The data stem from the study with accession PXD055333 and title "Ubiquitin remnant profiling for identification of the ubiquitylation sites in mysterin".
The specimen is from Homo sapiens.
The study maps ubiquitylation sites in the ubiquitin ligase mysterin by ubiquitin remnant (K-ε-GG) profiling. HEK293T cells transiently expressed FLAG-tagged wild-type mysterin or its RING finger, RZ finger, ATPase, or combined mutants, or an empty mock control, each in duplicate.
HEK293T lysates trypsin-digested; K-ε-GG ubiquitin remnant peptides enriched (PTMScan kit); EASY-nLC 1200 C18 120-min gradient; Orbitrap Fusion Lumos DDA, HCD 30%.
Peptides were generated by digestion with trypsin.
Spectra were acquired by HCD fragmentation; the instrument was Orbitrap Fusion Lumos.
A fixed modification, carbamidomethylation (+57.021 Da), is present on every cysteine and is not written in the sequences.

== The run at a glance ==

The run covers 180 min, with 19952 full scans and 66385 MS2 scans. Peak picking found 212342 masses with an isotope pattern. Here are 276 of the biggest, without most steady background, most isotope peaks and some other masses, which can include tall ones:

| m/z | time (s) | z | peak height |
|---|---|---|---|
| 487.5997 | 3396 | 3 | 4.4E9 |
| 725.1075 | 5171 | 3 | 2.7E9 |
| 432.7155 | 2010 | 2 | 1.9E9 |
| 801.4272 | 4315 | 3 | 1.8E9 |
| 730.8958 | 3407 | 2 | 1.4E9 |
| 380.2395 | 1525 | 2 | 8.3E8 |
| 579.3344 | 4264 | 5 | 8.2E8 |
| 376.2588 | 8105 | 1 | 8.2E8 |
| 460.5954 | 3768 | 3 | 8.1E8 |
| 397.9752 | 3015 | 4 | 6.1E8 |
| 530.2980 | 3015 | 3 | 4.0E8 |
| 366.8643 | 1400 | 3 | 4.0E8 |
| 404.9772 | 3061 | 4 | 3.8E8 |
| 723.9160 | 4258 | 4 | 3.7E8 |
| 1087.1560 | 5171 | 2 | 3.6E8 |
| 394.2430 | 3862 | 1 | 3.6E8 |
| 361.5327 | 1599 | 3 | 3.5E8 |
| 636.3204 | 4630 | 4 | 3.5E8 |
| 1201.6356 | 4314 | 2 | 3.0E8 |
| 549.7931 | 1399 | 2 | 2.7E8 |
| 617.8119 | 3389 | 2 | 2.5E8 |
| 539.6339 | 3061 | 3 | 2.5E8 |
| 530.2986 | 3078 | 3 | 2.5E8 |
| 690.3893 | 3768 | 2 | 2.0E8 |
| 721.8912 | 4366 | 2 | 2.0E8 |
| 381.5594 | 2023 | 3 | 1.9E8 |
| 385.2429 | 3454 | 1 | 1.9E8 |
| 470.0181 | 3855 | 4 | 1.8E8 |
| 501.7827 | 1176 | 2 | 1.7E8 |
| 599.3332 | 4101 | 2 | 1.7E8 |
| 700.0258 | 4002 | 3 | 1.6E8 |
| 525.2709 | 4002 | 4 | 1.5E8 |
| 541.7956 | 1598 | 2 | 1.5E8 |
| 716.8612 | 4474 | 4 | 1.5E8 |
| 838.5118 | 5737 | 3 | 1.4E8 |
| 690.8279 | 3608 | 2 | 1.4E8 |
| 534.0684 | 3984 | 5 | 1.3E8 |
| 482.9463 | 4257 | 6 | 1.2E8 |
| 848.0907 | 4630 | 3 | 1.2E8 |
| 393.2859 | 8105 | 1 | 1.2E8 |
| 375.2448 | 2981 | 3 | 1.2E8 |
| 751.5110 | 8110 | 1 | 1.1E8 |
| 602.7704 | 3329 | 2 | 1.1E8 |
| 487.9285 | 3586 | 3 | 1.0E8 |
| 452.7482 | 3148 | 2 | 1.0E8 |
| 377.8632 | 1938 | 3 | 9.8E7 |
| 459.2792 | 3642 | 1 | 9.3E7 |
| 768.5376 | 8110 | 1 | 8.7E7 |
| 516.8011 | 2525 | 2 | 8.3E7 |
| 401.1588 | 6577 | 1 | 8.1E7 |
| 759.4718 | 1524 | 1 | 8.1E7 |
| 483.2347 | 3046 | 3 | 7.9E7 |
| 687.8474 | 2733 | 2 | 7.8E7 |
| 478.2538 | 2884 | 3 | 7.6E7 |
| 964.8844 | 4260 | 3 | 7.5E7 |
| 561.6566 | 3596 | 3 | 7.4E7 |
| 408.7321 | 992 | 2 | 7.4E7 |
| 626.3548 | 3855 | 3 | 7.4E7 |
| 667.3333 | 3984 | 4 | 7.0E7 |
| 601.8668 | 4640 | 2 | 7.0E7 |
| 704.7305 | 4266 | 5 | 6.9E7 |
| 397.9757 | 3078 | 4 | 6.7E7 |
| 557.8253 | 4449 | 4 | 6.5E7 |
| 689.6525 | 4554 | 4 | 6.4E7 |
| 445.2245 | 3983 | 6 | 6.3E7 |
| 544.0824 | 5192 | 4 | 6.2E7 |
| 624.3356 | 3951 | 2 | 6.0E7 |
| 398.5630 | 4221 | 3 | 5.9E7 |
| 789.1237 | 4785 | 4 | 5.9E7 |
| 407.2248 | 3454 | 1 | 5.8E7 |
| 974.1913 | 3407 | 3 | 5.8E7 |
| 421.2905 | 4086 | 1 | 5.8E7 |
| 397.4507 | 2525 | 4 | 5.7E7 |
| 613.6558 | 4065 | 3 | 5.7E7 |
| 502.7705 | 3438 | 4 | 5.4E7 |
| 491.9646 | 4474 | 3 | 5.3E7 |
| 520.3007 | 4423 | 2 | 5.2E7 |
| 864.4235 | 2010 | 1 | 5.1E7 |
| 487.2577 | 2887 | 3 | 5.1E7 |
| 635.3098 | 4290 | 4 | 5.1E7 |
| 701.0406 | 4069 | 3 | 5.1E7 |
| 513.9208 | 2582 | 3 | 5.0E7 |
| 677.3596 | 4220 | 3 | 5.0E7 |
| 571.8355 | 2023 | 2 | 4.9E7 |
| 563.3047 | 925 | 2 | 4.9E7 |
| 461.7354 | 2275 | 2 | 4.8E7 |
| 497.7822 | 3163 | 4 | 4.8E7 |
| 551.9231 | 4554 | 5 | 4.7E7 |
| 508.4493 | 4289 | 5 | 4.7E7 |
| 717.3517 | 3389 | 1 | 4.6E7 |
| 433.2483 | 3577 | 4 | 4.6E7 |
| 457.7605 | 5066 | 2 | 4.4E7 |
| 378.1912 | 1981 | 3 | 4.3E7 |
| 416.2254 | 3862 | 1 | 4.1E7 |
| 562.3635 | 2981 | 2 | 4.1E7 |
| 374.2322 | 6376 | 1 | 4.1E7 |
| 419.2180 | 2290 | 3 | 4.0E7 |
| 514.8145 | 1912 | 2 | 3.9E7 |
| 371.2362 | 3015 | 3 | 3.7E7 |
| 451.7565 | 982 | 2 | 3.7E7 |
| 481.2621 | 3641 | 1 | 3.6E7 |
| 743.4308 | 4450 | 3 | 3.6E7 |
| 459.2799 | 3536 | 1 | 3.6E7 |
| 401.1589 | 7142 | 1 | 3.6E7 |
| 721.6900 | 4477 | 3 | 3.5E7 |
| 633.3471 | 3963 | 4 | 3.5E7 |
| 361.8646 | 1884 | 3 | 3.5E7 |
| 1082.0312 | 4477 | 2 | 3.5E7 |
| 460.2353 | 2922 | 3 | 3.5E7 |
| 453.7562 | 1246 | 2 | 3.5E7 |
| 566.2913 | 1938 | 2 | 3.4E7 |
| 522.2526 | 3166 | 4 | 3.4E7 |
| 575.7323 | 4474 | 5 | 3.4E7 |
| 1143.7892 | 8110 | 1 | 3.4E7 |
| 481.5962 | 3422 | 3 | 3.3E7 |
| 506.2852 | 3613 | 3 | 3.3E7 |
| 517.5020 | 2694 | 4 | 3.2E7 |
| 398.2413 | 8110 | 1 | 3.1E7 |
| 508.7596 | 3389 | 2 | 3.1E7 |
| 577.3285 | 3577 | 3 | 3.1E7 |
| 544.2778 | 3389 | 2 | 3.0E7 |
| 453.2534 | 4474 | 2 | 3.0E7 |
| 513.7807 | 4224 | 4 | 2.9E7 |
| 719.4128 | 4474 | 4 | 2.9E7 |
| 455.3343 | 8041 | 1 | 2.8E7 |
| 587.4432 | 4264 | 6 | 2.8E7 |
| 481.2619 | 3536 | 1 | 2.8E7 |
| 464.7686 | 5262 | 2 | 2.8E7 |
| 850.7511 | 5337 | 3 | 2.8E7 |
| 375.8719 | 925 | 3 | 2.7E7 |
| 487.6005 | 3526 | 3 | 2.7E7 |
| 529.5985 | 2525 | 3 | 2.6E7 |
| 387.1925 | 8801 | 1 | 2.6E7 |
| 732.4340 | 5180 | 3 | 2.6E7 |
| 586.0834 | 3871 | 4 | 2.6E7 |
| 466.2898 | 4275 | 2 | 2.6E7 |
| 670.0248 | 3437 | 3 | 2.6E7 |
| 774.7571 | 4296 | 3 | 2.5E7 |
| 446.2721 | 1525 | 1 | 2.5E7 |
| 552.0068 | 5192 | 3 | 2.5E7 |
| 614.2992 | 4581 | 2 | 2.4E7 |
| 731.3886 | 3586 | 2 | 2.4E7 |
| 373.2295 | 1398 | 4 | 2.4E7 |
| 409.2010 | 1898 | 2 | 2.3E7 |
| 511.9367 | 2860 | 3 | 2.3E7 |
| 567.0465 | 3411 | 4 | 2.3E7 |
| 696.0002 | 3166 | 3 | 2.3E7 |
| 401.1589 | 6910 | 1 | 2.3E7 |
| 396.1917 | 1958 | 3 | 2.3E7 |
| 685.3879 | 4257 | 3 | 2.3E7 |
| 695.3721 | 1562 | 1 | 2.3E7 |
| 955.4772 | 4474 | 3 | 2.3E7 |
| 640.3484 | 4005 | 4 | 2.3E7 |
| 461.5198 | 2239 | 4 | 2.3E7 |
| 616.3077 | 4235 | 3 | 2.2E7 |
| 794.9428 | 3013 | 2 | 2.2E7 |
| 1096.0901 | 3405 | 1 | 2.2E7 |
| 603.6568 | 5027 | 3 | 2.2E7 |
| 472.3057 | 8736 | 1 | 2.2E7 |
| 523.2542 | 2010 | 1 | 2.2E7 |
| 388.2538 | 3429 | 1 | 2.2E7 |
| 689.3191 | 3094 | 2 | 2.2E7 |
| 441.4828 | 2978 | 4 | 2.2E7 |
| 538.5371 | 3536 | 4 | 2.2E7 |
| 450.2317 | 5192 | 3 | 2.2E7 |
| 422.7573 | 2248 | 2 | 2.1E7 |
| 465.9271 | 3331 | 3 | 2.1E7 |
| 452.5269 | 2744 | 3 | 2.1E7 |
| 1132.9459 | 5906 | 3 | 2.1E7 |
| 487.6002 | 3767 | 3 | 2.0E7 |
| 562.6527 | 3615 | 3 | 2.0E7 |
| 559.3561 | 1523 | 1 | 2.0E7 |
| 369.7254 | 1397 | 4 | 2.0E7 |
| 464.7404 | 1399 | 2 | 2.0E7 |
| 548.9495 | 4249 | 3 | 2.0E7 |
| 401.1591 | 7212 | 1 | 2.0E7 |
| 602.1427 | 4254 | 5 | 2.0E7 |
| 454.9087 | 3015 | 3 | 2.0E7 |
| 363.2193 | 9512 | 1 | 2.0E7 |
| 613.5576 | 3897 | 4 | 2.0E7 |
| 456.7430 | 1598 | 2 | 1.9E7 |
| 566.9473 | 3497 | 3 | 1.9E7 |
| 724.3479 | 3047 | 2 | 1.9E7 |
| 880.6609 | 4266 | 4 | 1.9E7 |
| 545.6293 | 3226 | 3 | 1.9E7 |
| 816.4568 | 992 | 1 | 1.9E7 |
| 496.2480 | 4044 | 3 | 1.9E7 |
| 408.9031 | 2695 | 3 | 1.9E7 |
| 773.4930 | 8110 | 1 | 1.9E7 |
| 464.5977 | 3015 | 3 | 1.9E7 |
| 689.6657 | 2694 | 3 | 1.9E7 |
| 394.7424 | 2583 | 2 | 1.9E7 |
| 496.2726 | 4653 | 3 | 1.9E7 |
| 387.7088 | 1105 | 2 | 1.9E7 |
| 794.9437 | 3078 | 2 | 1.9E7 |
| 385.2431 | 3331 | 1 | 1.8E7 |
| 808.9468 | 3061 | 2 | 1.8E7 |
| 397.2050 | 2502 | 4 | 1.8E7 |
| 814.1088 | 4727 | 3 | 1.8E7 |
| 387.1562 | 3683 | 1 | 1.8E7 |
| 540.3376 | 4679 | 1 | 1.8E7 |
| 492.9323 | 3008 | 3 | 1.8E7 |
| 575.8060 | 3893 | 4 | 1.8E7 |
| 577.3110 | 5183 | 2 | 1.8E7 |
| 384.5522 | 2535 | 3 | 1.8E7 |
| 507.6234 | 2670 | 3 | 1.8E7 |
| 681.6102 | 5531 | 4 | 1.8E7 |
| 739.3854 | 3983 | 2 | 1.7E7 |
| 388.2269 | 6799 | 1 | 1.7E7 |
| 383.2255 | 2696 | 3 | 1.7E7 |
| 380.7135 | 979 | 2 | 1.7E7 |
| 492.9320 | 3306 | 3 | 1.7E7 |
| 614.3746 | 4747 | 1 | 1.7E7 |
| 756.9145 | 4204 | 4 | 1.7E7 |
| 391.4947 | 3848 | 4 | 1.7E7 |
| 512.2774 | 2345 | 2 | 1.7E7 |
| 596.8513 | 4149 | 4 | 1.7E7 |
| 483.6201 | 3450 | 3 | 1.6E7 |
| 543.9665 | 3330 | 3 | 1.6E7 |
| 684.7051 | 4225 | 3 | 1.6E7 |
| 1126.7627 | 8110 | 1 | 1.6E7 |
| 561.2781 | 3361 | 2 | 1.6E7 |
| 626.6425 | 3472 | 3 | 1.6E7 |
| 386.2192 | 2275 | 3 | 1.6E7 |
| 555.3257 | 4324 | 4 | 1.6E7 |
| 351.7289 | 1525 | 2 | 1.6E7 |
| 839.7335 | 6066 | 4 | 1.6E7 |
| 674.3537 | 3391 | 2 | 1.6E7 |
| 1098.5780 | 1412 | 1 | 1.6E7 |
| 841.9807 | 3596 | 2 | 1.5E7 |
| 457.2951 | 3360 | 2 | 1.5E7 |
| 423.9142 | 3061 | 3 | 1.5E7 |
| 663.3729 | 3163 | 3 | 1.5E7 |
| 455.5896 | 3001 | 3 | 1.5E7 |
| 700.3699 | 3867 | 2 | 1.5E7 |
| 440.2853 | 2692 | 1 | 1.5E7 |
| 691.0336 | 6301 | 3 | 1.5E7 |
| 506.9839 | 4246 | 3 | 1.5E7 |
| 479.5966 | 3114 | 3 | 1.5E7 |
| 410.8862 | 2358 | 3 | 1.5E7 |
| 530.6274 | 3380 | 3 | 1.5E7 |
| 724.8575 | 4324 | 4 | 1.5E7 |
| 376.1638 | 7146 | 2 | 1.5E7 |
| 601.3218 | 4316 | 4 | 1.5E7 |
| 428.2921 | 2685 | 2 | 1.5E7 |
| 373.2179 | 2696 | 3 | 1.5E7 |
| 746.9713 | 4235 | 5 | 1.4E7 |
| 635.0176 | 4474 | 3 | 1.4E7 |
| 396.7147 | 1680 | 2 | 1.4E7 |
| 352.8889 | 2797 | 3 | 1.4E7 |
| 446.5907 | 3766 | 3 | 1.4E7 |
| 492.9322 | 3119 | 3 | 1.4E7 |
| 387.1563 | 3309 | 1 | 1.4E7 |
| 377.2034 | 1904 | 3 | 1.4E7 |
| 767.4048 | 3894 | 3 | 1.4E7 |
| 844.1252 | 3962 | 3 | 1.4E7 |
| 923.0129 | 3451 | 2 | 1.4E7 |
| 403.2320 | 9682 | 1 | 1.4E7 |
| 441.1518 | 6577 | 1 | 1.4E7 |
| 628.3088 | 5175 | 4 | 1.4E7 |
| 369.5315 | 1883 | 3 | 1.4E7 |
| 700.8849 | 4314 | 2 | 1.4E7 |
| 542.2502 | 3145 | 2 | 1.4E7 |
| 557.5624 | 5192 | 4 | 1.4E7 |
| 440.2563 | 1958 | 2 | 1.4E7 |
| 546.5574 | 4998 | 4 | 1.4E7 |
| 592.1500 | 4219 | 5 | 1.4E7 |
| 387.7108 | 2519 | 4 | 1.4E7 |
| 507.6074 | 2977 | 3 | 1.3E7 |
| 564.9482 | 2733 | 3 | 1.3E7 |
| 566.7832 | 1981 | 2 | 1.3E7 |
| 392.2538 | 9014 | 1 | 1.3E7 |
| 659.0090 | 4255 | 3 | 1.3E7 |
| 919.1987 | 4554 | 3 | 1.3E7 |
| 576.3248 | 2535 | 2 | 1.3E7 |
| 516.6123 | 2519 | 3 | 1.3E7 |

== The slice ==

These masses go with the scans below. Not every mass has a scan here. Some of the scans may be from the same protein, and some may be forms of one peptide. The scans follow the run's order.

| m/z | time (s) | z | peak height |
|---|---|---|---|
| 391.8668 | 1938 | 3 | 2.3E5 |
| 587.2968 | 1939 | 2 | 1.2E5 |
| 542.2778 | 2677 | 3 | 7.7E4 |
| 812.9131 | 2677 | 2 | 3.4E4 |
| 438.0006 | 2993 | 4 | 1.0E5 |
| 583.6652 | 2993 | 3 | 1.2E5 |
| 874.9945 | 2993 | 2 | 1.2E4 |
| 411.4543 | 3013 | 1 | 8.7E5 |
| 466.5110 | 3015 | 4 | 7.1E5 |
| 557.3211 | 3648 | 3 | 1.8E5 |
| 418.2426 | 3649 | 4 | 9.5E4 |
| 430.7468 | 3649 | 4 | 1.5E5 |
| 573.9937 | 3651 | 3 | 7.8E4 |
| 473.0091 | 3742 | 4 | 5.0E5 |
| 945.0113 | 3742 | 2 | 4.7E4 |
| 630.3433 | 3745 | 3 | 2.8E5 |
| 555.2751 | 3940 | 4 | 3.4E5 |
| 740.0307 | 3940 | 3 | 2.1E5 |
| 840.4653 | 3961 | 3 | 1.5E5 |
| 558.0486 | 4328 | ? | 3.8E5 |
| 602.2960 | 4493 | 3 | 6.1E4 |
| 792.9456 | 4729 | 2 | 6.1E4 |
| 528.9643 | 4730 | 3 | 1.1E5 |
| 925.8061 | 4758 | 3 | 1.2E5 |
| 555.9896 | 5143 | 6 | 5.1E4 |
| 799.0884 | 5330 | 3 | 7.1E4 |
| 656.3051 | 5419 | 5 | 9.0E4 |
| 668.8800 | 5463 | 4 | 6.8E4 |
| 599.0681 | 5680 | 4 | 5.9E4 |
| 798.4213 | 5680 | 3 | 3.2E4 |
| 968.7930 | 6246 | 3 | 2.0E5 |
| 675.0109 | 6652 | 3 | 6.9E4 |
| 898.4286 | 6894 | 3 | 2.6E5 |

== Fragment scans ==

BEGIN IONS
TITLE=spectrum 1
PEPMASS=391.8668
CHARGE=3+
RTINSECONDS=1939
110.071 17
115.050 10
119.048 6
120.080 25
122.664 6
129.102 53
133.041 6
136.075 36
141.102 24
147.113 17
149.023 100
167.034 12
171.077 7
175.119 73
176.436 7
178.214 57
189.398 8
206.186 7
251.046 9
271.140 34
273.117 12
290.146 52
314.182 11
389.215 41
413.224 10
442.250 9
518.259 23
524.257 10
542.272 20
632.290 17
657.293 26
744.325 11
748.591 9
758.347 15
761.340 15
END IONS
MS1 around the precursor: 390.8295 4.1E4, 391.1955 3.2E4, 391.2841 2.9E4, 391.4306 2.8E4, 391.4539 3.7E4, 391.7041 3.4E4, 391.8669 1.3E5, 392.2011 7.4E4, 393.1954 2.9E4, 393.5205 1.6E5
Best candidate: AK[+114.0429]VENEVDR (secure, 99%)
Ions assigned: {"175.119": "y1", "290.146": "y2", "389.215": "y3", "518.259": "y4", "632.290": "y5", "761.340": "y6", "273.117": "y2-NH3", "744.325": "y6-NH3", "314.182": "b2"}

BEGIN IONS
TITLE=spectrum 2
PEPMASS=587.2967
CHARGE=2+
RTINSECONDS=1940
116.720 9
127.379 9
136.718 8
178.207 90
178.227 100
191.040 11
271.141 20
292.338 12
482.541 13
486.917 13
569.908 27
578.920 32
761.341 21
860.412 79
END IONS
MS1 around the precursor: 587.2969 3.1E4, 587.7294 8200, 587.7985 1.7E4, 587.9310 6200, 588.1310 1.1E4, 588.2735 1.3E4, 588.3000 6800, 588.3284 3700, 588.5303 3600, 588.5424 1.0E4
Best candidate: AK[+114.0429]VENEVDR (probable, 90%)
Ions assigned: {"860.412": "y7", "761.341": "y6"}

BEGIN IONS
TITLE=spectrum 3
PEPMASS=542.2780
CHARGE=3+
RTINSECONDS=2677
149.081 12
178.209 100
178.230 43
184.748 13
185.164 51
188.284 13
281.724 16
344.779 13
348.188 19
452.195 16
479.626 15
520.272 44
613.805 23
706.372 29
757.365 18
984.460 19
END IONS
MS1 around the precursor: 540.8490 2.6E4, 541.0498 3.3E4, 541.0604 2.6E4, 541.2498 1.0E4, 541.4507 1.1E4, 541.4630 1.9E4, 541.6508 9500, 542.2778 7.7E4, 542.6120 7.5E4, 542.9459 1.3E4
Best candidate: IVADK[+114.0429]DYSVTANSK (probable, 90%)
Ions assigned: {"185.164": "a2", "520.272": "y5", "706.372": "y7", "613.805": "y10^2+", "984.460": "y9", "348.188": "y3"}

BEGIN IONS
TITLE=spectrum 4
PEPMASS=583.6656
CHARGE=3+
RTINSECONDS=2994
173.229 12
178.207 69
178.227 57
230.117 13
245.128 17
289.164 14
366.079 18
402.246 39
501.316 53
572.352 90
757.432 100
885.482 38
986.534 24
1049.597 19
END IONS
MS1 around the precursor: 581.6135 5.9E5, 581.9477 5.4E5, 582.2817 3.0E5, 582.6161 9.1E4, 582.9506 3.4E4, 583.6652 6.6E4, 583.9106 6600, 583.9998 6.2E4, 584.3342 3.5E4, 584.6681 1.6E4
Best candidate: KKPFVYTQGQAVLNR (secure, 99%)
Ions assigned: {"757.432": "y7", "572.352": "y5", "501.316": "b4", "402.246": "y3", "885.482": "y8", "986.534": "y9", "1049.597": "b9", "245.128": "internal-PF", "289.164": "y2"}

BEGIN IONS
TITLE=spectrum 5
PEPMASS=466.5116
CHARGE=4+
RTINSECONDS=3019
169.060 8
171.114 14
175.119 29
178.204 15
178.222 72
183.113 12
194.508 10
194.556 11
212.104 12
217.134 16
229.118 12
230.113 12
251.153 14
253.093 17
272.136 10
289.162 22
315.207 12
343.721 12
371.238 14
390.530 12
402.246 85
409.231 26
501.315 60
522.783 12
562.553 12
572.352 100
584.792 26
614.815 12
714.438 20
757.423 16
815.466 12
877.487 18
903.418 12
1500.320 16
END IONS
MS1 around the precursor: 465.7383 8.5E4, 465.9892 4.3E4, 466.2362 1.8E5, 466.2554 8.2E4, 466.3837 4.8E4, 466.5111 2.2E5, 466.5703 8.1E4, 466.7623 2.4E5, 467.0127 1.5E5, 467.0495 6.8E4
Against scan 4, the neutral mass is about 114.04 Da heavier. The peaks in common include that scan's y2, y3, y5 and y7.
Best candidate: KK[+114.0429]PFVYTQGQAVLNR (uncertain, 60%); or K[+114.0429]KPFVYTQGQAVLNR (outside chance, 35%)
The site of the modification is ambiguous.
Ions assigned (first sequence): {"572.352": "y5", "402.246": "y3", "501.315": "y4", "175.119": "y1", "289.162": "y2", "714.438": "b5", "877.487": "b6", "757.423": "y7", "171.114": "internal-AV", "371.238": "b2", "230.113": "internal-TQ", "212.104": "internal-TQ-H2O", "272.136": "y2-NH3"}

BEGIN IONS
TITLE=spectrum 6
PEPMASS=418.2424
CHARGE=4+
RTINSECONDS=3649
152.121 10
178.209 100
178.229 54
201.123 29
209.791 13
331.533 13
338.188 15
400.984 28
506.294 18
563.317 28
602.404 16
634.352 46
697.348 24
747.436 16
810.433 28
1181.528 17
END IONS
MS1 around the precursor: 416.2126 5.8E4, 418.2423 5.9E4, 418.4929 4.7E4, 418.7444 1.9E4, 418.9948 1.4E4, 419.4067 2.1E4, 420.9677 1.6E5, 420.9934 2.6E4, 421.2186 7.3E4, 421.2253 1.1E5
Best candidate: DLKPENLLLASK[+114.0429]SK (probable, 90%)
Ions assigned: {"634.352": "y5", "201.123": "a2", "810.433": "b7", "563.317": "y4", "697.348": "b6", "747.436": "y6"}

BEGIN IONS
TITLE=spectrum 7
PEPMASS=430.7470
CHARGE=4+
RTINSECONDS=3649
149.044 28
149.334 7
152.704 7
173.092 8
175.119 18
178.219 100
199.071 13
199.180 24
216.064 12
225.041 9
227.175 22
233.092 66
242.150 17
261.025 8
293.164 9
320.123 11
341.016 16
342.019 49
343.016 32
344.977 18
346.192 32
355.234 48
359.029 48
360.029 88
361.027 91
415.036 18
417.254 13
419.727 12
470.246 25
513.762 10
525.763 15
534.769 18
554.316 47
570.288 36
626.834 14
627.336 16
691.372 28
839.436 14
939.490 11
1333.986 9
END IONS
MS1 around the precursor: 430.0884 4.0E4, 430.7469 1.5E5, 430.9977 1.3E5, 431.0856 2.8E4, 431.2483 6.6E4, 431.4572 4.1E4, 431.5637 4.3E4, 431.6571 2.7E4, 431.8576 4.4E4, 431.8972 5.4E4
Best candidate: ILQLLAETFHHK[+114.0429]R (secure, 99%)
Ions assigned: {"355.234": "b3", "554.316": "y3", "570.288": "y8^2+", "346.192": "y4^2+", "691.372": "y4", "470.246": "y6^2+", "199.180": "a2", "227.175": "b2", "175.119": "y1", "534.769": "y7^2+", "627.336": "y9^2+ iso1", "525.763": "y7-H2O^2+", "626.834": "y9^2+", "417.254": "y2", "419.727": "y5^2+", "939.490": "y6"}

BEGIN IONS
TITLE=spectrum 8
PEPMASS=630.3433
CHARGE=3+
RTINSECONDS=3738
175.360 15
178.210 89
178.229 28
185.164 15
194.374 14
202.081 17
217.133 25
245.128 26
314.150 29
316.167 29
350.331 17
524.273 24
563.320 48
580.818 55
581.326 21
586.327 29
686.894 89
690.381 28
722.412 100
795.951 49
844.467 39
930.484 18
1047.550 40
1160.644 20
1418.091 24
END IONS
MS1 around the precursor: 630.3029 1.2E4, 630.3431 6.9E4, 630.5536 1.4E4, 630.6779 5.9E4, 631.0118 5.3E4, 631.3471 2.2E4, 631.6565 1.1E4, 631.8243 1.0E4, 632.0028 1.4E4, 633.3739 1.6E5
Best candidate: GGSPFAIVITQQHQIHR (probable, 90%)
Ions assigned: {"722.412": "y12^2+", "686.894": "y11^2+", "580.818": "y9^2+", "795.951": "y13^2+", "563.320": "y14^3+", "1047.550": "y8", "844.467": "y14^2+", "316.167": "internal-PFA", "690.381": "y5", "245.128": "internal-PF", "217.133": "internal-PF-CO", "524.273": "y8^2+", "1160.644": "y9", "202.081": "b3"}

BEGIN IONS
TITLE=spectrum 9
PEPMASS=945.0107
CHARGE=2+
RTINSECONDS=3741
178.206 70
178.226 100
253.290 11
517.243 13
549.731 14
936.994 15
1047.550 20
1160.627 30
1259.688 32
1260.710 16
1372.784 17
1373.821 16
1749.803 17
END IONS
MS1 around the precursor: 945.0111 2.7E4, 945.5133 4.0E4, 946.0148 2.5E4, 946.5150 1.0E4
Best candidate: GGSPFAIVITQQHQIHR (probable, 90%)
Ions assigned: {"1259.688": "y10", "1160.627": "y9", "1047.550": "y8", "1372.784": "y11", "517.243": "b6"}

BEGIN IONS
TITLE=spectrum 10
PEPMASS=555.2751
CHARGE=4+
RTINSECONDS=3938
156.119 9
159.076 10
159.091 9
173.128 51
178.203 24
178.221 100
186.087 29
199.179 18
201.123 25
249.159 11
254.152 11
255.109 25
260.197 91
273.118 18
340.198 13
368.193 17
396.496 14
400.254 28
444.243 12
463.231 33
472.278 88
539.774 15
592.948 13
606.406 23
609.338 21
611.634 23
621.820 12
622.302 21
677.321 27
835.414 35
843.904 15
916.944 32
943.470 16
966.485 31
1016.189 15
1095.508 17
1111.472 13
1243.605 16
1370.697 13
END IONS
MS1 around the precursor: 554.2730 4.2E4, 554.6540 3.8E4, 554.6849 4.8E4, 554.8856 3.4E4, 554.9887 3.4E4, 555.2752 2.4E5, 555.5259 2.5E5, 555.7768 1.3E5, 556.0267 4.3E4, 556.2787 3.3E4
Best candidate: GGASIYGK[+114.0429]QFEDELHPDLK (probable, 90%)
Ions assigned: {"260.197": "y2", "472.278": "y4", "173.128": "internal-SI-CO", "835.414": "y13^2+", "463.231": "internal-YGK[+114.0429]", "916.944": "y14^2+", "966.485": "y8", "186.087": "b3", "677.321": "y11-NH3^2+", "201.123": "internal-SI", "255.109": "b4-H2O", "611.634": "y14^3+", "609.338": "y5", "273.118": "b4", "368.193": "b5-H2O", "159.076": "internal-AS"}

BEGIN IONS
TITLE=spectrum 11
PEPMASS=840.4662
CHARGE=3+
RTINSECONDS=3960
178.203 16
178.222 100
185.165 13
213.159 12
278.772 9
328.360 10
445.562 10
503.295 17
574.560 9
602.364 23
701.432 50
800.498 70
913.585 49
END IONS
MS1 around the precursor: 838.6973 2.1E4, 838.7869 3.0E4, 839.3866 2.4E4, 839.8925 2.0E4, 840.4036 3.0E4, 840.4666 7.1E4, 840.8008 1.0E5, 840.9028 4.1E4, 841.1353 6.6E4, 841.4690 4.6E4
Best candidate: IVADKDYSVTANSK[+114.0429]IVVVTAGVR (favoured, 70%); or IVADK[+114.0429]DYSVTANSKIVVVTAGVR (outside chance, 20%)
The site of the modification is ambiguous.
Ions assigned (first sequence): {"800.498": "y8", "701.432": "y7", "913.585": "y9", "602.364": "y6", "503.295": "y5", "185.165": "a2", "213.159": "b2"}

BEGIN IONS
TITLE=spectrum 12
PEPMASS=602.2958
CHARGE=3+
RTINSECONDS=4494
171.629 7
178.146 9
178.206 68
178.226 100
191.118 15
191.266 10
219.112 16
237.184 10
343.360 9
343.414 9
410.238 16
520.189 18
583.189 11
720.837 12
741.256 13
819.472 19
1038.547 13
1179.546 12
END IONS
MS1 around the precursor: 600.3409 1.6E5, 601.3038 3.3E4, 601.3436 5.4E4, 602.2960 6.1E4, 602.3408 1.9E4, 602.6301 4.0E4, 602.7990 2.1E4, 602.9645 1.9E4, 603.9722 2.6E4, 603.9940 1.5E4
Best candidate: AFFPCFDTPAVK[+114.0429]YK (uncertain, 45%); or AFFPCFDTPAVKYK[+114.0429] (outside chance, 15%); or something unlisted (uncertain, 40%)
The site of the modification is ambiguous.
Ions assigned (first sequence): {"819.472": "y6", "219.112": "b2", "410.238": "y6^2+", "191.118": "a2"}

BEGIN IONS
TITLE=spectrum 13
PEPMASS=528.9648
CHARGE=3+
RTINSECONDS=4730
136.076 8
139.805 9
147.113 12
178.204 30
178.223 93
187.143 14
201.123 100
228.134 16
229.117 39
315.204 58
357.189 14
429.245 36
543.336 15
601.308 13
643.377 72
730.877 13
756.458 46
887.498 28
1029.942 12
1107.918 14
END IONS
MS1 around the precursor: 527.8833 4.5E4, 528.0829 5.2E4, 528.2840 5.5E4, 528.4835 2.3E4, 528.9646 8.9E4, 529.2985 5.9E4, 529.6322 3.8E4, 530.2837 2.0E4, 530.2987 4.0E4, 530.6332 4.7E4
Best candidate: DLINK[+114.0429]MLTINPAK (secure, 99%)
Ions assigned: {"201.123": "a2", "643.377": "y6", "315.204": "y3", "756.458": "y7", "229.117": "b2", "429.245": "y4", "887.498": "y8", "228.134": "internal-IN", "357.189": "internal-NK[+114.0429]", "601.308": "internal-INK[+114.0429]M", "147.113": "y1"}

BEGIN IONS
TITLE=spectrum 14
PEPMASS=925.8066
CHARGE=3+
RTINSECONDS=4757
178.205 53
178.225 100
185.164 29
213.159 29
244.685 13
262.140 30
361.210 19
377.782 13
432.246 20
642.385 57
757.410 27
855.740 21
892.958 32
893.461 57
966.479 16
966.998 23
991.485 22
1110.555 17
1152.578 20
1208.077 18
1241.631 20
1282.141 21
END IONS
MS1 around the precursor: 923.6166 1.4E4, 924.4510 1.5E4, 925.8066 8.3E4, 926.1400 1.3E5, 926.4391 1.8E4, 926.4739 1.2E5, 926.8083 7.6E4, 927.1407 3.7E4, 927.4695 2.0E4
Best candidate: VLMEK[+114.0429]EFPGFLENQK[+114.0429]DPLAVDK (outside chance, 35%); or something unlisted (favoured, 65%)
Ions assigned: {"893.461": "y15^2+ iso1", "642.385": "y6", "892.958": "y15^2+", "262.140": "y2", "185.164": "a2", "213.159": "b2", "757.410": "y7", "991.485": "b7", "1282.141": "y20^2+", "1241.631": "y10", "432.246": "y4", "361.210": "y3", "1208.077": "y19-NH3^2+", "966.479": "y16^2+"}

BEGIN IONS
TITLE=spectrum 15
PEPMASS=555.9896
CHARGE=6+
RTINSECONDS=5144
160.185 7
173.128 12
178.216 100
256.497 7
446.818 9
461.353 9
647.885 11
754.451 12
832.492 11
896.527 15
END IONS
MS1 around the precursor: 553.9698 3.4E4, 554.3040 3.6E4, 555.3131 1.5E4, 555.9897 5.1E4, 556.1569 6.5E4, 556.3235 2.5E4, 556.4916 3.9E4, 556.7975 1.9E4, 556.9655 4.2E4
Best candidate: VVLK[+114.0429]SKDDQVTVIGAGVTLHEALAAAELLKK (outside chance, 30%); or VVLKSK[+114.0429]DDQVTVIGAGVTLHEALAAAELLKK (outside chance, 30%); or something unlisted (uncertain, 40%)
The site of the modification is ambiguous.
Ions assigned (first sequence): {"896.527": "y18^2+", "754.451": "y14^2+", "832.492": "y16^2+"}

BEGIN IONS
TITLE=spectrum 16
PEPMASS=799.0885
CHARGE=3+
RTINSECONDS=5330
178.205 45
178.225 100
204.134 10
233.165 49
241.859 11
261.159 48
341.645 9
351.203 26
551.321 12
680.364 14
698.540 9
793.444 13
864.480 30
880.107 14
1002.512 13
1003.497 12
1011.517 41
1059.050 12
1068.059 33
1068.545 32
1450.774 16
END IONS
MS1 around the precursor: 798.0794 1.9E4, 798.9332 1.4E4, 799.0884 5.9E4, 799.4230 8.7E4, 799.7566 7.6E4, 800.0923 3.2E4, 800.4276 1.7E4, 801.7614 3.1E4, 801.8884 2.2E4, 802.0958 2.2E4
Best candidate: LFIGGLNTETNEK[+114.0429]ALETVFGK (probable, 90%)
Ions assigned: {"233.165": "a2", "261.159": "b2", "1011.517": "y18^2+", "1068.059": "y19^2+", "864.480": "y8", "351.203": "y3", "1450.774": "y12", "680.364": "y6", "793.444": "y7", "1002.512": "y18-H2O^2+", "1059.050": "y19-H2O^2+", "551.321": "y5", "204.134": "y2"}

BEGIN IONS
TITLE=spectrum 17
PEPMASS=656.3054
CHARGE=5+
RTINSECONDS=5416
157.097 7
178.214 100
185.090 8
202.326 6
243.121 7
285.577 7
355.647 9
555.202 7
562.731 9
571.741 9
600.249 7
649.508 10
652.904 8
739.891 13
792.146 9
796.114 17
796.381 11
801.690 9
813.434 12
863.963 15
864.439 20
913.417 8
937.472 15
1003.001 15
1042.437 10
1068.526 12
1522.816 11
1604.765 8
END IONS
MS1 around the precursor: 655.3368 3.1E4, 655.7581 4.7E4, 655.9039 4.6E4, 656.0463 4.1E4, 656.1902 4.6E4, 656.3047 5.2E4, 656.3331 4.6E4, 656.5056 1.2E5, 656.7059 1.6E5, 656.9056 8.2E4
Best candidate: PSQMEHAMETMMFTFHKFAGDKGYLTK[+114.0429] (uncertain, 45%); or PSQMEHAMETMMFTFHK[+114.0429]FAGDKGYLTK (outside chance, 30%); or PSQMEHAMETMMFTFHKFAGDK[+114.0429]GYLTK (outside chance, 10%)
The site of the modification is ambiguous.
Ions assigned (first sequence): {"1003.001": "y16^2+", "863.963": "y14^2+", "937.472": "y15^2+", "739.891": "y12^2+", "813.434": "y13^2+", "1068.526": "y17^2+", "355.647": "b6^2+", "562.731": "b10-H2O^2+", "571.741": "b10^2+", "652.904": "precursor-NH3^5+", "185.090": "b2", "157.097": "a2"}

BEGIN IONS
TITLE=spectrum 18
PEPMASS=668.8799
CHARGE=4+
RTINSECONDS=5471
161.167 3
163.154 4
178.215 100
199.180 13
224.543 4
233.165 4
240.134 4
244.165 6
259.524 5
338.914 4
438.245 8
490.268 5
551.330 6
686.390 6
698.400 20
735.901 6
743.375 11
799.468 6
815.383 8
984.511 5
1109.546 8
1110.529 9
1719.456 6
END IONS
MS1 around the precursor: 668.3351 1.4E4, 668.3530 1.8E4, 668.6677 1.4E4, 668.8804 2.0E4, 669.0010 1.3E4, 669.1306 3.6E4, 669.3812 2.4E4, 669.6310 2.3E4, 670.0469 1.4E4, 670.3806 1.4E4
Best candidate: EKLVYAIFLKWPTSGQLFLGHPK (uncertain, 60%); or something unlisted (uncertain, 40%)
Ions assigned: {"698.400": "y6", "438.245": "y4", "551.330": "y5", "799.468": "b7-H2O", "244.165": "y2", "686.390": "b6-H2O", "490.268": "y9-NH3^2+", "240.134": "b2-H2O"}

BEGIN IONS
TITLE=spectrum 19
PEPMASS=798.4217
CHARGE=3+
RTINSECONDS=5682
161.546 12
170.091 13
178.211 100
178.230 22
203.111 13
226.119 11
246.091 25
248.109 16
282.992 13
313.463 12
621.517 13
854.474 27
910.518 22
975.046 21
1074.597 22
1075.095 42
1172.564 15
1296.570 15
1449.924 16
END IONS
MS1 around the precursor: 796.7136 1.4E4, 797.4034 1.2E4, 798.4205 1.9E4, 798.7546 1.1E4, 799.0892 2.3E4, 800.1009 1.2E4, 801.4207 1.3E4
Best candidate: NMAEQIIQEIYSQIQSK[+114.0429]KK (outside chance, 25%); or NMAEQIIQEIYSQIQSKK[+114.0429]K (outside chance, 25%); or NMAEQIIQEIYSQIQSKKK[+114.0429] (outside chance, 5%); or something unlisted (uncertain, 45%)
The site of the modification is ambiguous.
Ions assigned (first sequence): {"1075.095": "y17^2+ iso1", "246.091": "b2", "910.518": "y14^2+", "1074.597": "y17^2+"}

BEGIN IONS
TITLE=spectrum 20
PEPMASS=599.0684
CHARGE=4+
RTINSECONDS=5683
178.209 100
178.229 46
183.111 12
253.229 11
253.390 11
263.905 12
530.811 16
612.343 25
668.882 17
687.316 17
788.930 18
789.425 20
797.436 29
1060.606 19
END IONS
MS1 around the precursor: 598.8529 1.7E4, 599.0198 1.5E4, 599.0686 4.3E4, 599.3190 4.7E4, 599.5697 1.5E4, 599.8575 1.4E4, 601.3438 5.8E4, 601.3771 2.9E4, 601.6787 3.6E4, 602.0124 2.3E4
Best candidate: NMAEQIIQEIYSQIQSK[+114.0429]KK (uncertain, 40%); or NMAEQIIQEIYSQIQSKK[+114.0429]K (uncertain, 40%); or NMAEQIIQEIYSQIQSKKK[+114.0429] (outside chance, 5%)
The site of the modification is ambiguous.
Ions assigned (first sequence): {"797.436": "y12^2+", "612.343": "y9^2+", "789.425": "y12-NH3^2+ iso1", "1060.606": "y8", "788.930": "y12-NH3^2+", "687.316": "b6", "668.882": "y10^2+", "530.811": "y8^2+"}

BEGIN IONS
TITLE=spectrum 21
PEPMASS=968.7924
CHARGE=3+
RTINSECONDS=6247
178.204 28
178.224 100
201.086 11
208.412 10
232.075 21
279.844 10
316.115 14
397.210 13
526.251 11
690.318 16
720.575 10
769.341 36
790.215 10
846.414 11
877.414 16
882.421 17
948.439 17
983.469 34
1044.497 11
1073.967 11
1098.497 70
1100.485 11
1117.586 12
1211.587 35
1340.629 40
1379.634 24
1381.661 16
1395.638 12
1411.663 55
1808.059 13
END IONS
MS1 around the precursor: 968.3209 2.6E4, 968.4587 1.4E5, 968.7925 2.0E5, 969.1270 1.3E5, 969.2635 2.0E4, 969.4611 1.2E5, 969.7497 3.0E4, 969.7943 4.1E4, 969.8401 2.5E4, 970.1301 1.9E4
Best candidate: no peptide assigned

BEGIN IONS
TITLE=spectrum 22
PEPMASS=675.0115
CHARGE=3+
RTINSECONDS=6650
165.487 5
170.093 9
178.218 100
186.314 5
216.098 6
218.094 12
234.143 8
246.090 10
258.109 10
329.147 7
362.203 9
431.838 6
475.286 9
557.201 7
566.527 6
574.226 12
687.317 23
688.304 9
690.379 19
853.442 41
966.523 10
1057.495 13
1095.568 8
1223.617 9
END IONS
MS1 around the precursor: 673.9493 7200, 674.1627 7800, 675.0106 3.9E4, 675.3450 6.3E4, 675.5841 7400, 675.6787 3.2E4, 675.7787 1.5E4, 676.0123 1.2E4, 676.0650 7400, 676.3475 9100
Best candidate: NMAEQIIQEIYSQIQSK (secure, 99%)
Ions assigned: {"853.442": "y7", "687.317": "b6", "690.379": "y6", "1057.495": "b9", "574.226": "b5", "218.094": "a2", "966.523": "y8", "246.090": "b2", "258.109": "internal-EQ", "475.286": "y4", "362.203": "y3", "1223.617": "y10", "234.143": "y2", "1095.568": "y9", "329.147": "internal-AEQ", "557.201": "b5-NH3", "216.098": "internal-SQ"}

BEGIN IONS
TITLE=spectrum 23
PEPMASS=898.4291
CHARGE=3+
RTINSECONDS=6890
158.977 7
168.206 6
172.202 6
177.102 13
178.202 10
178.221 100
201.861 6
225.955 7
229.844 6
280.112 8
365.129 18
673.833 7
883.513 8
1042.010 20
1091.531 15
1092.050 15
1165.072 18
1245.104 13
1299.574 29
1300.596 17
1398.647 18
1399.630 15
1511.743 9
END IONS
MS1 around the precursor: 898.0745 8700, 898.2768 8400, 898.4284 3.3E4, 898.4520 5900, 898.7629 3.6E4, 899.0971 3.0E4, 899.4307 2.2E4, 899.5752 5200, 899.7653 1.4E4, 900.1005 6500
Best candidate: GFCFVSYLAHLVGDQDQFDSFLK (probable, 90%)
Ions assigned: {"1299.574": "y11", "1042.010": "y18^2+", "365.129": "b3", "1165.072": "y20^2+", "1398.647": "y12", "1091.531": "y19^2+", "177.102": "a2", "1245.104": "y21^2+", "1511.743": "y13"}

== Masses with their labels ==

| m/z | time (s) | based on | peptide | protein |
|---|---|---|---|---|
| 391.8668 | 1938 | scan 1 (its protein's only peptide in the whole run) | AK[+114.0429]VENEVDR | TSPAN3 (rests on one peptide) |
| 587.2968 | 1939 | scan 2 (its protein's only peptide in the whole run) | AK[+114.0429]VENEVDR | TSPAN3 (rests on one peptide) |
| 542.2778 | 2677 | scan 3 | IVADK[+114.0429]DYSVTANSK | LDHB |
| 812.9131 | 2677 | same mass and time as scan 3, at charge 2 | IVADK[+114.0429]DYSVTANSK | LDHB |
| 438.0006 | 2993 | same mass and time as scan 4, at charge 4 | KKPFVYTQGQAVLNR | RNPEP |
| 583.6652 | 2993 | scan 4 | KKPFVYTQGQAVLNR | RNPEP |
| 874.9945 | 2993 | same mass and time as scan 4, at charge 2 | KKPFVYTQGQAVLNR | RNPEP |
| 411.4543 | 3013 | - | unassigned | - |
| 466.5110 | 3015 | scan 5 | KK[+114.0429]PFVYTQGQAVLNR (site uncertain) | RNPEP |
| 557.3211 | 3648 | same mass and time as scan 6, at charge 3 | DLKPENLLLASK[+114.0429]SK | CAMK2D |
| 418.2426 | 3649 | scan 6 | DLKPENLLLASK[+114.0429]SK | CAMK2D |
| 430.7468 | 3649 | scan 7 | ILQLLAETFHHK[+114.0429]R | WDR6 |
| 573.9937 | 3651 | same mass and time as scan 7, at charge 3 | ILQLLAETFHHK[+114.0429]R | WDR6 |
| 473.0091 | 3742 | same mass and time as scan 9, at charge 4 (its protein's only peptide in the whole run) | GGSPFAIVITQQHQIHR | NCOA5 (rests on one peptide) |
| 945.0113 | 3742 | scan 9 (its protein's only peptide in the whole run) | GGSPFAIVITQQHQIHR | NCOA5 (rests on one peptide) |
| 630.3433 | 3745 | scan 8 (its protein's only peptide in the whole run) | GGSPFAIVITQQHQIHR | NCOA5 (rests on one peptide) |
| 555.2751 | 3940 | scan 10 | GGASIYGK[+114.0429]QFEDELHPDLK | PPIL1 |
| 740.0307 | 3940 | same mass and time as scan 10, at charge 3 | GGASIYGK[+114.0429]QFEDELHPDLK | PPIL1 |
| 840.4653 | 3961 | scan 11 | IVADKDYSVTANSK[+114.0429]IVVVTAGVR (site uncertain) | LDHB |
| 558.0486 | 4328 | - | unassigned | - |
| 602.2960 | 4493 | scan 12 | AFFPCFDTPAVK[+114.0429]YK (only a guess) | RNPEP, if the peptide is right |
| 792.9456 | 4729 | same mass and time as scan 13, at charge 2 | DLINK[+114.0429]MLTINPAK | CAMK2D |
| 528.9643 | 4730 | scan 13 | DLINK[+114.0429]MLTINPAK | CAMK2D |
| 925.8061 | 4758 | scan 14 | VLMEK[+114.0429]EFPGFLENQK[+114.0429]DPLAVDK (only a guess) | S100A10, if the peptide is right |
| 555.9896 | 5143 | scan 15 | VVLK[+114.0429]SKDDQVTVIGAGVTLHEALAAAELLKK (only a guess) | TKT, if the peptide is right |
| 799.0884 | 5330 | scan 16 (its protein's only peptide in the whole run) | LFIGGLNTETNEK[+114.0429]ALETVFGK | RBMXL1 (rests on one peptide) |
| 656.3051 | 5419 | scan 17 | PSQMEHAMETMMFTFHKFAGDKGYLTK[+114.0429] (site uncertain) | S100A10 |
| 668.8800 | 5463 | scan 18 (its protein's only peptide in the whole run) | EKLVYAIFLKWPTSGQLFLGHPK (uncertain) | FUCA2, if the peptide is right (rests on one peptide) |
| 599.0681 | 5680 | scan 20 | NMAEQIIQEIYSQIQSK[+114.0429]KK (site uncertain) | TKT |
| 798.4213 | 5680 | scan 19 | NMAEQIIQEIYSQIQSK[+114.0429]KK (only a guess) | TKT, if the peptide is right |
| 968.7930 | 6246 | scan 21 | unassigned | - |
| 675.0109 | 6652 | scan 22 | NMAEQIIQEIYSQIQSK | TKT |
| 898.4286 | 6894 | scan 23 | GFCFVSYLAHLVGDQDQFDSFLK | RNPEP |

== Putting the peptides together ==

- Scans 3 and 11: 2 peptides of L-lactate dehydrogenase B chain (LDHB, P07195). These scans cover residues 78-100 of its 334 residues.
- Scans 4, 5 and 23: 2 peptides of Aminopeptidase B (RNPEP, Q9H4A4). These scans cover residues 162-176 and 417-439 of its 650 residues. Scan 12 may belong here too.
- Scans 6 and 13: 2 peptides of Calcium/calmodulin-dependent protein kinase type II subunit delta (CAMK2D, Q13557). These scans cover residues 136-149 and 247-259 of its 499 residues.
- Scans 20 and 22: 2 peptides of Transketolase (TKT, P29401). These scans cover residues 265-283 of its 623 residues. Scans 15 and 19 may belong here too.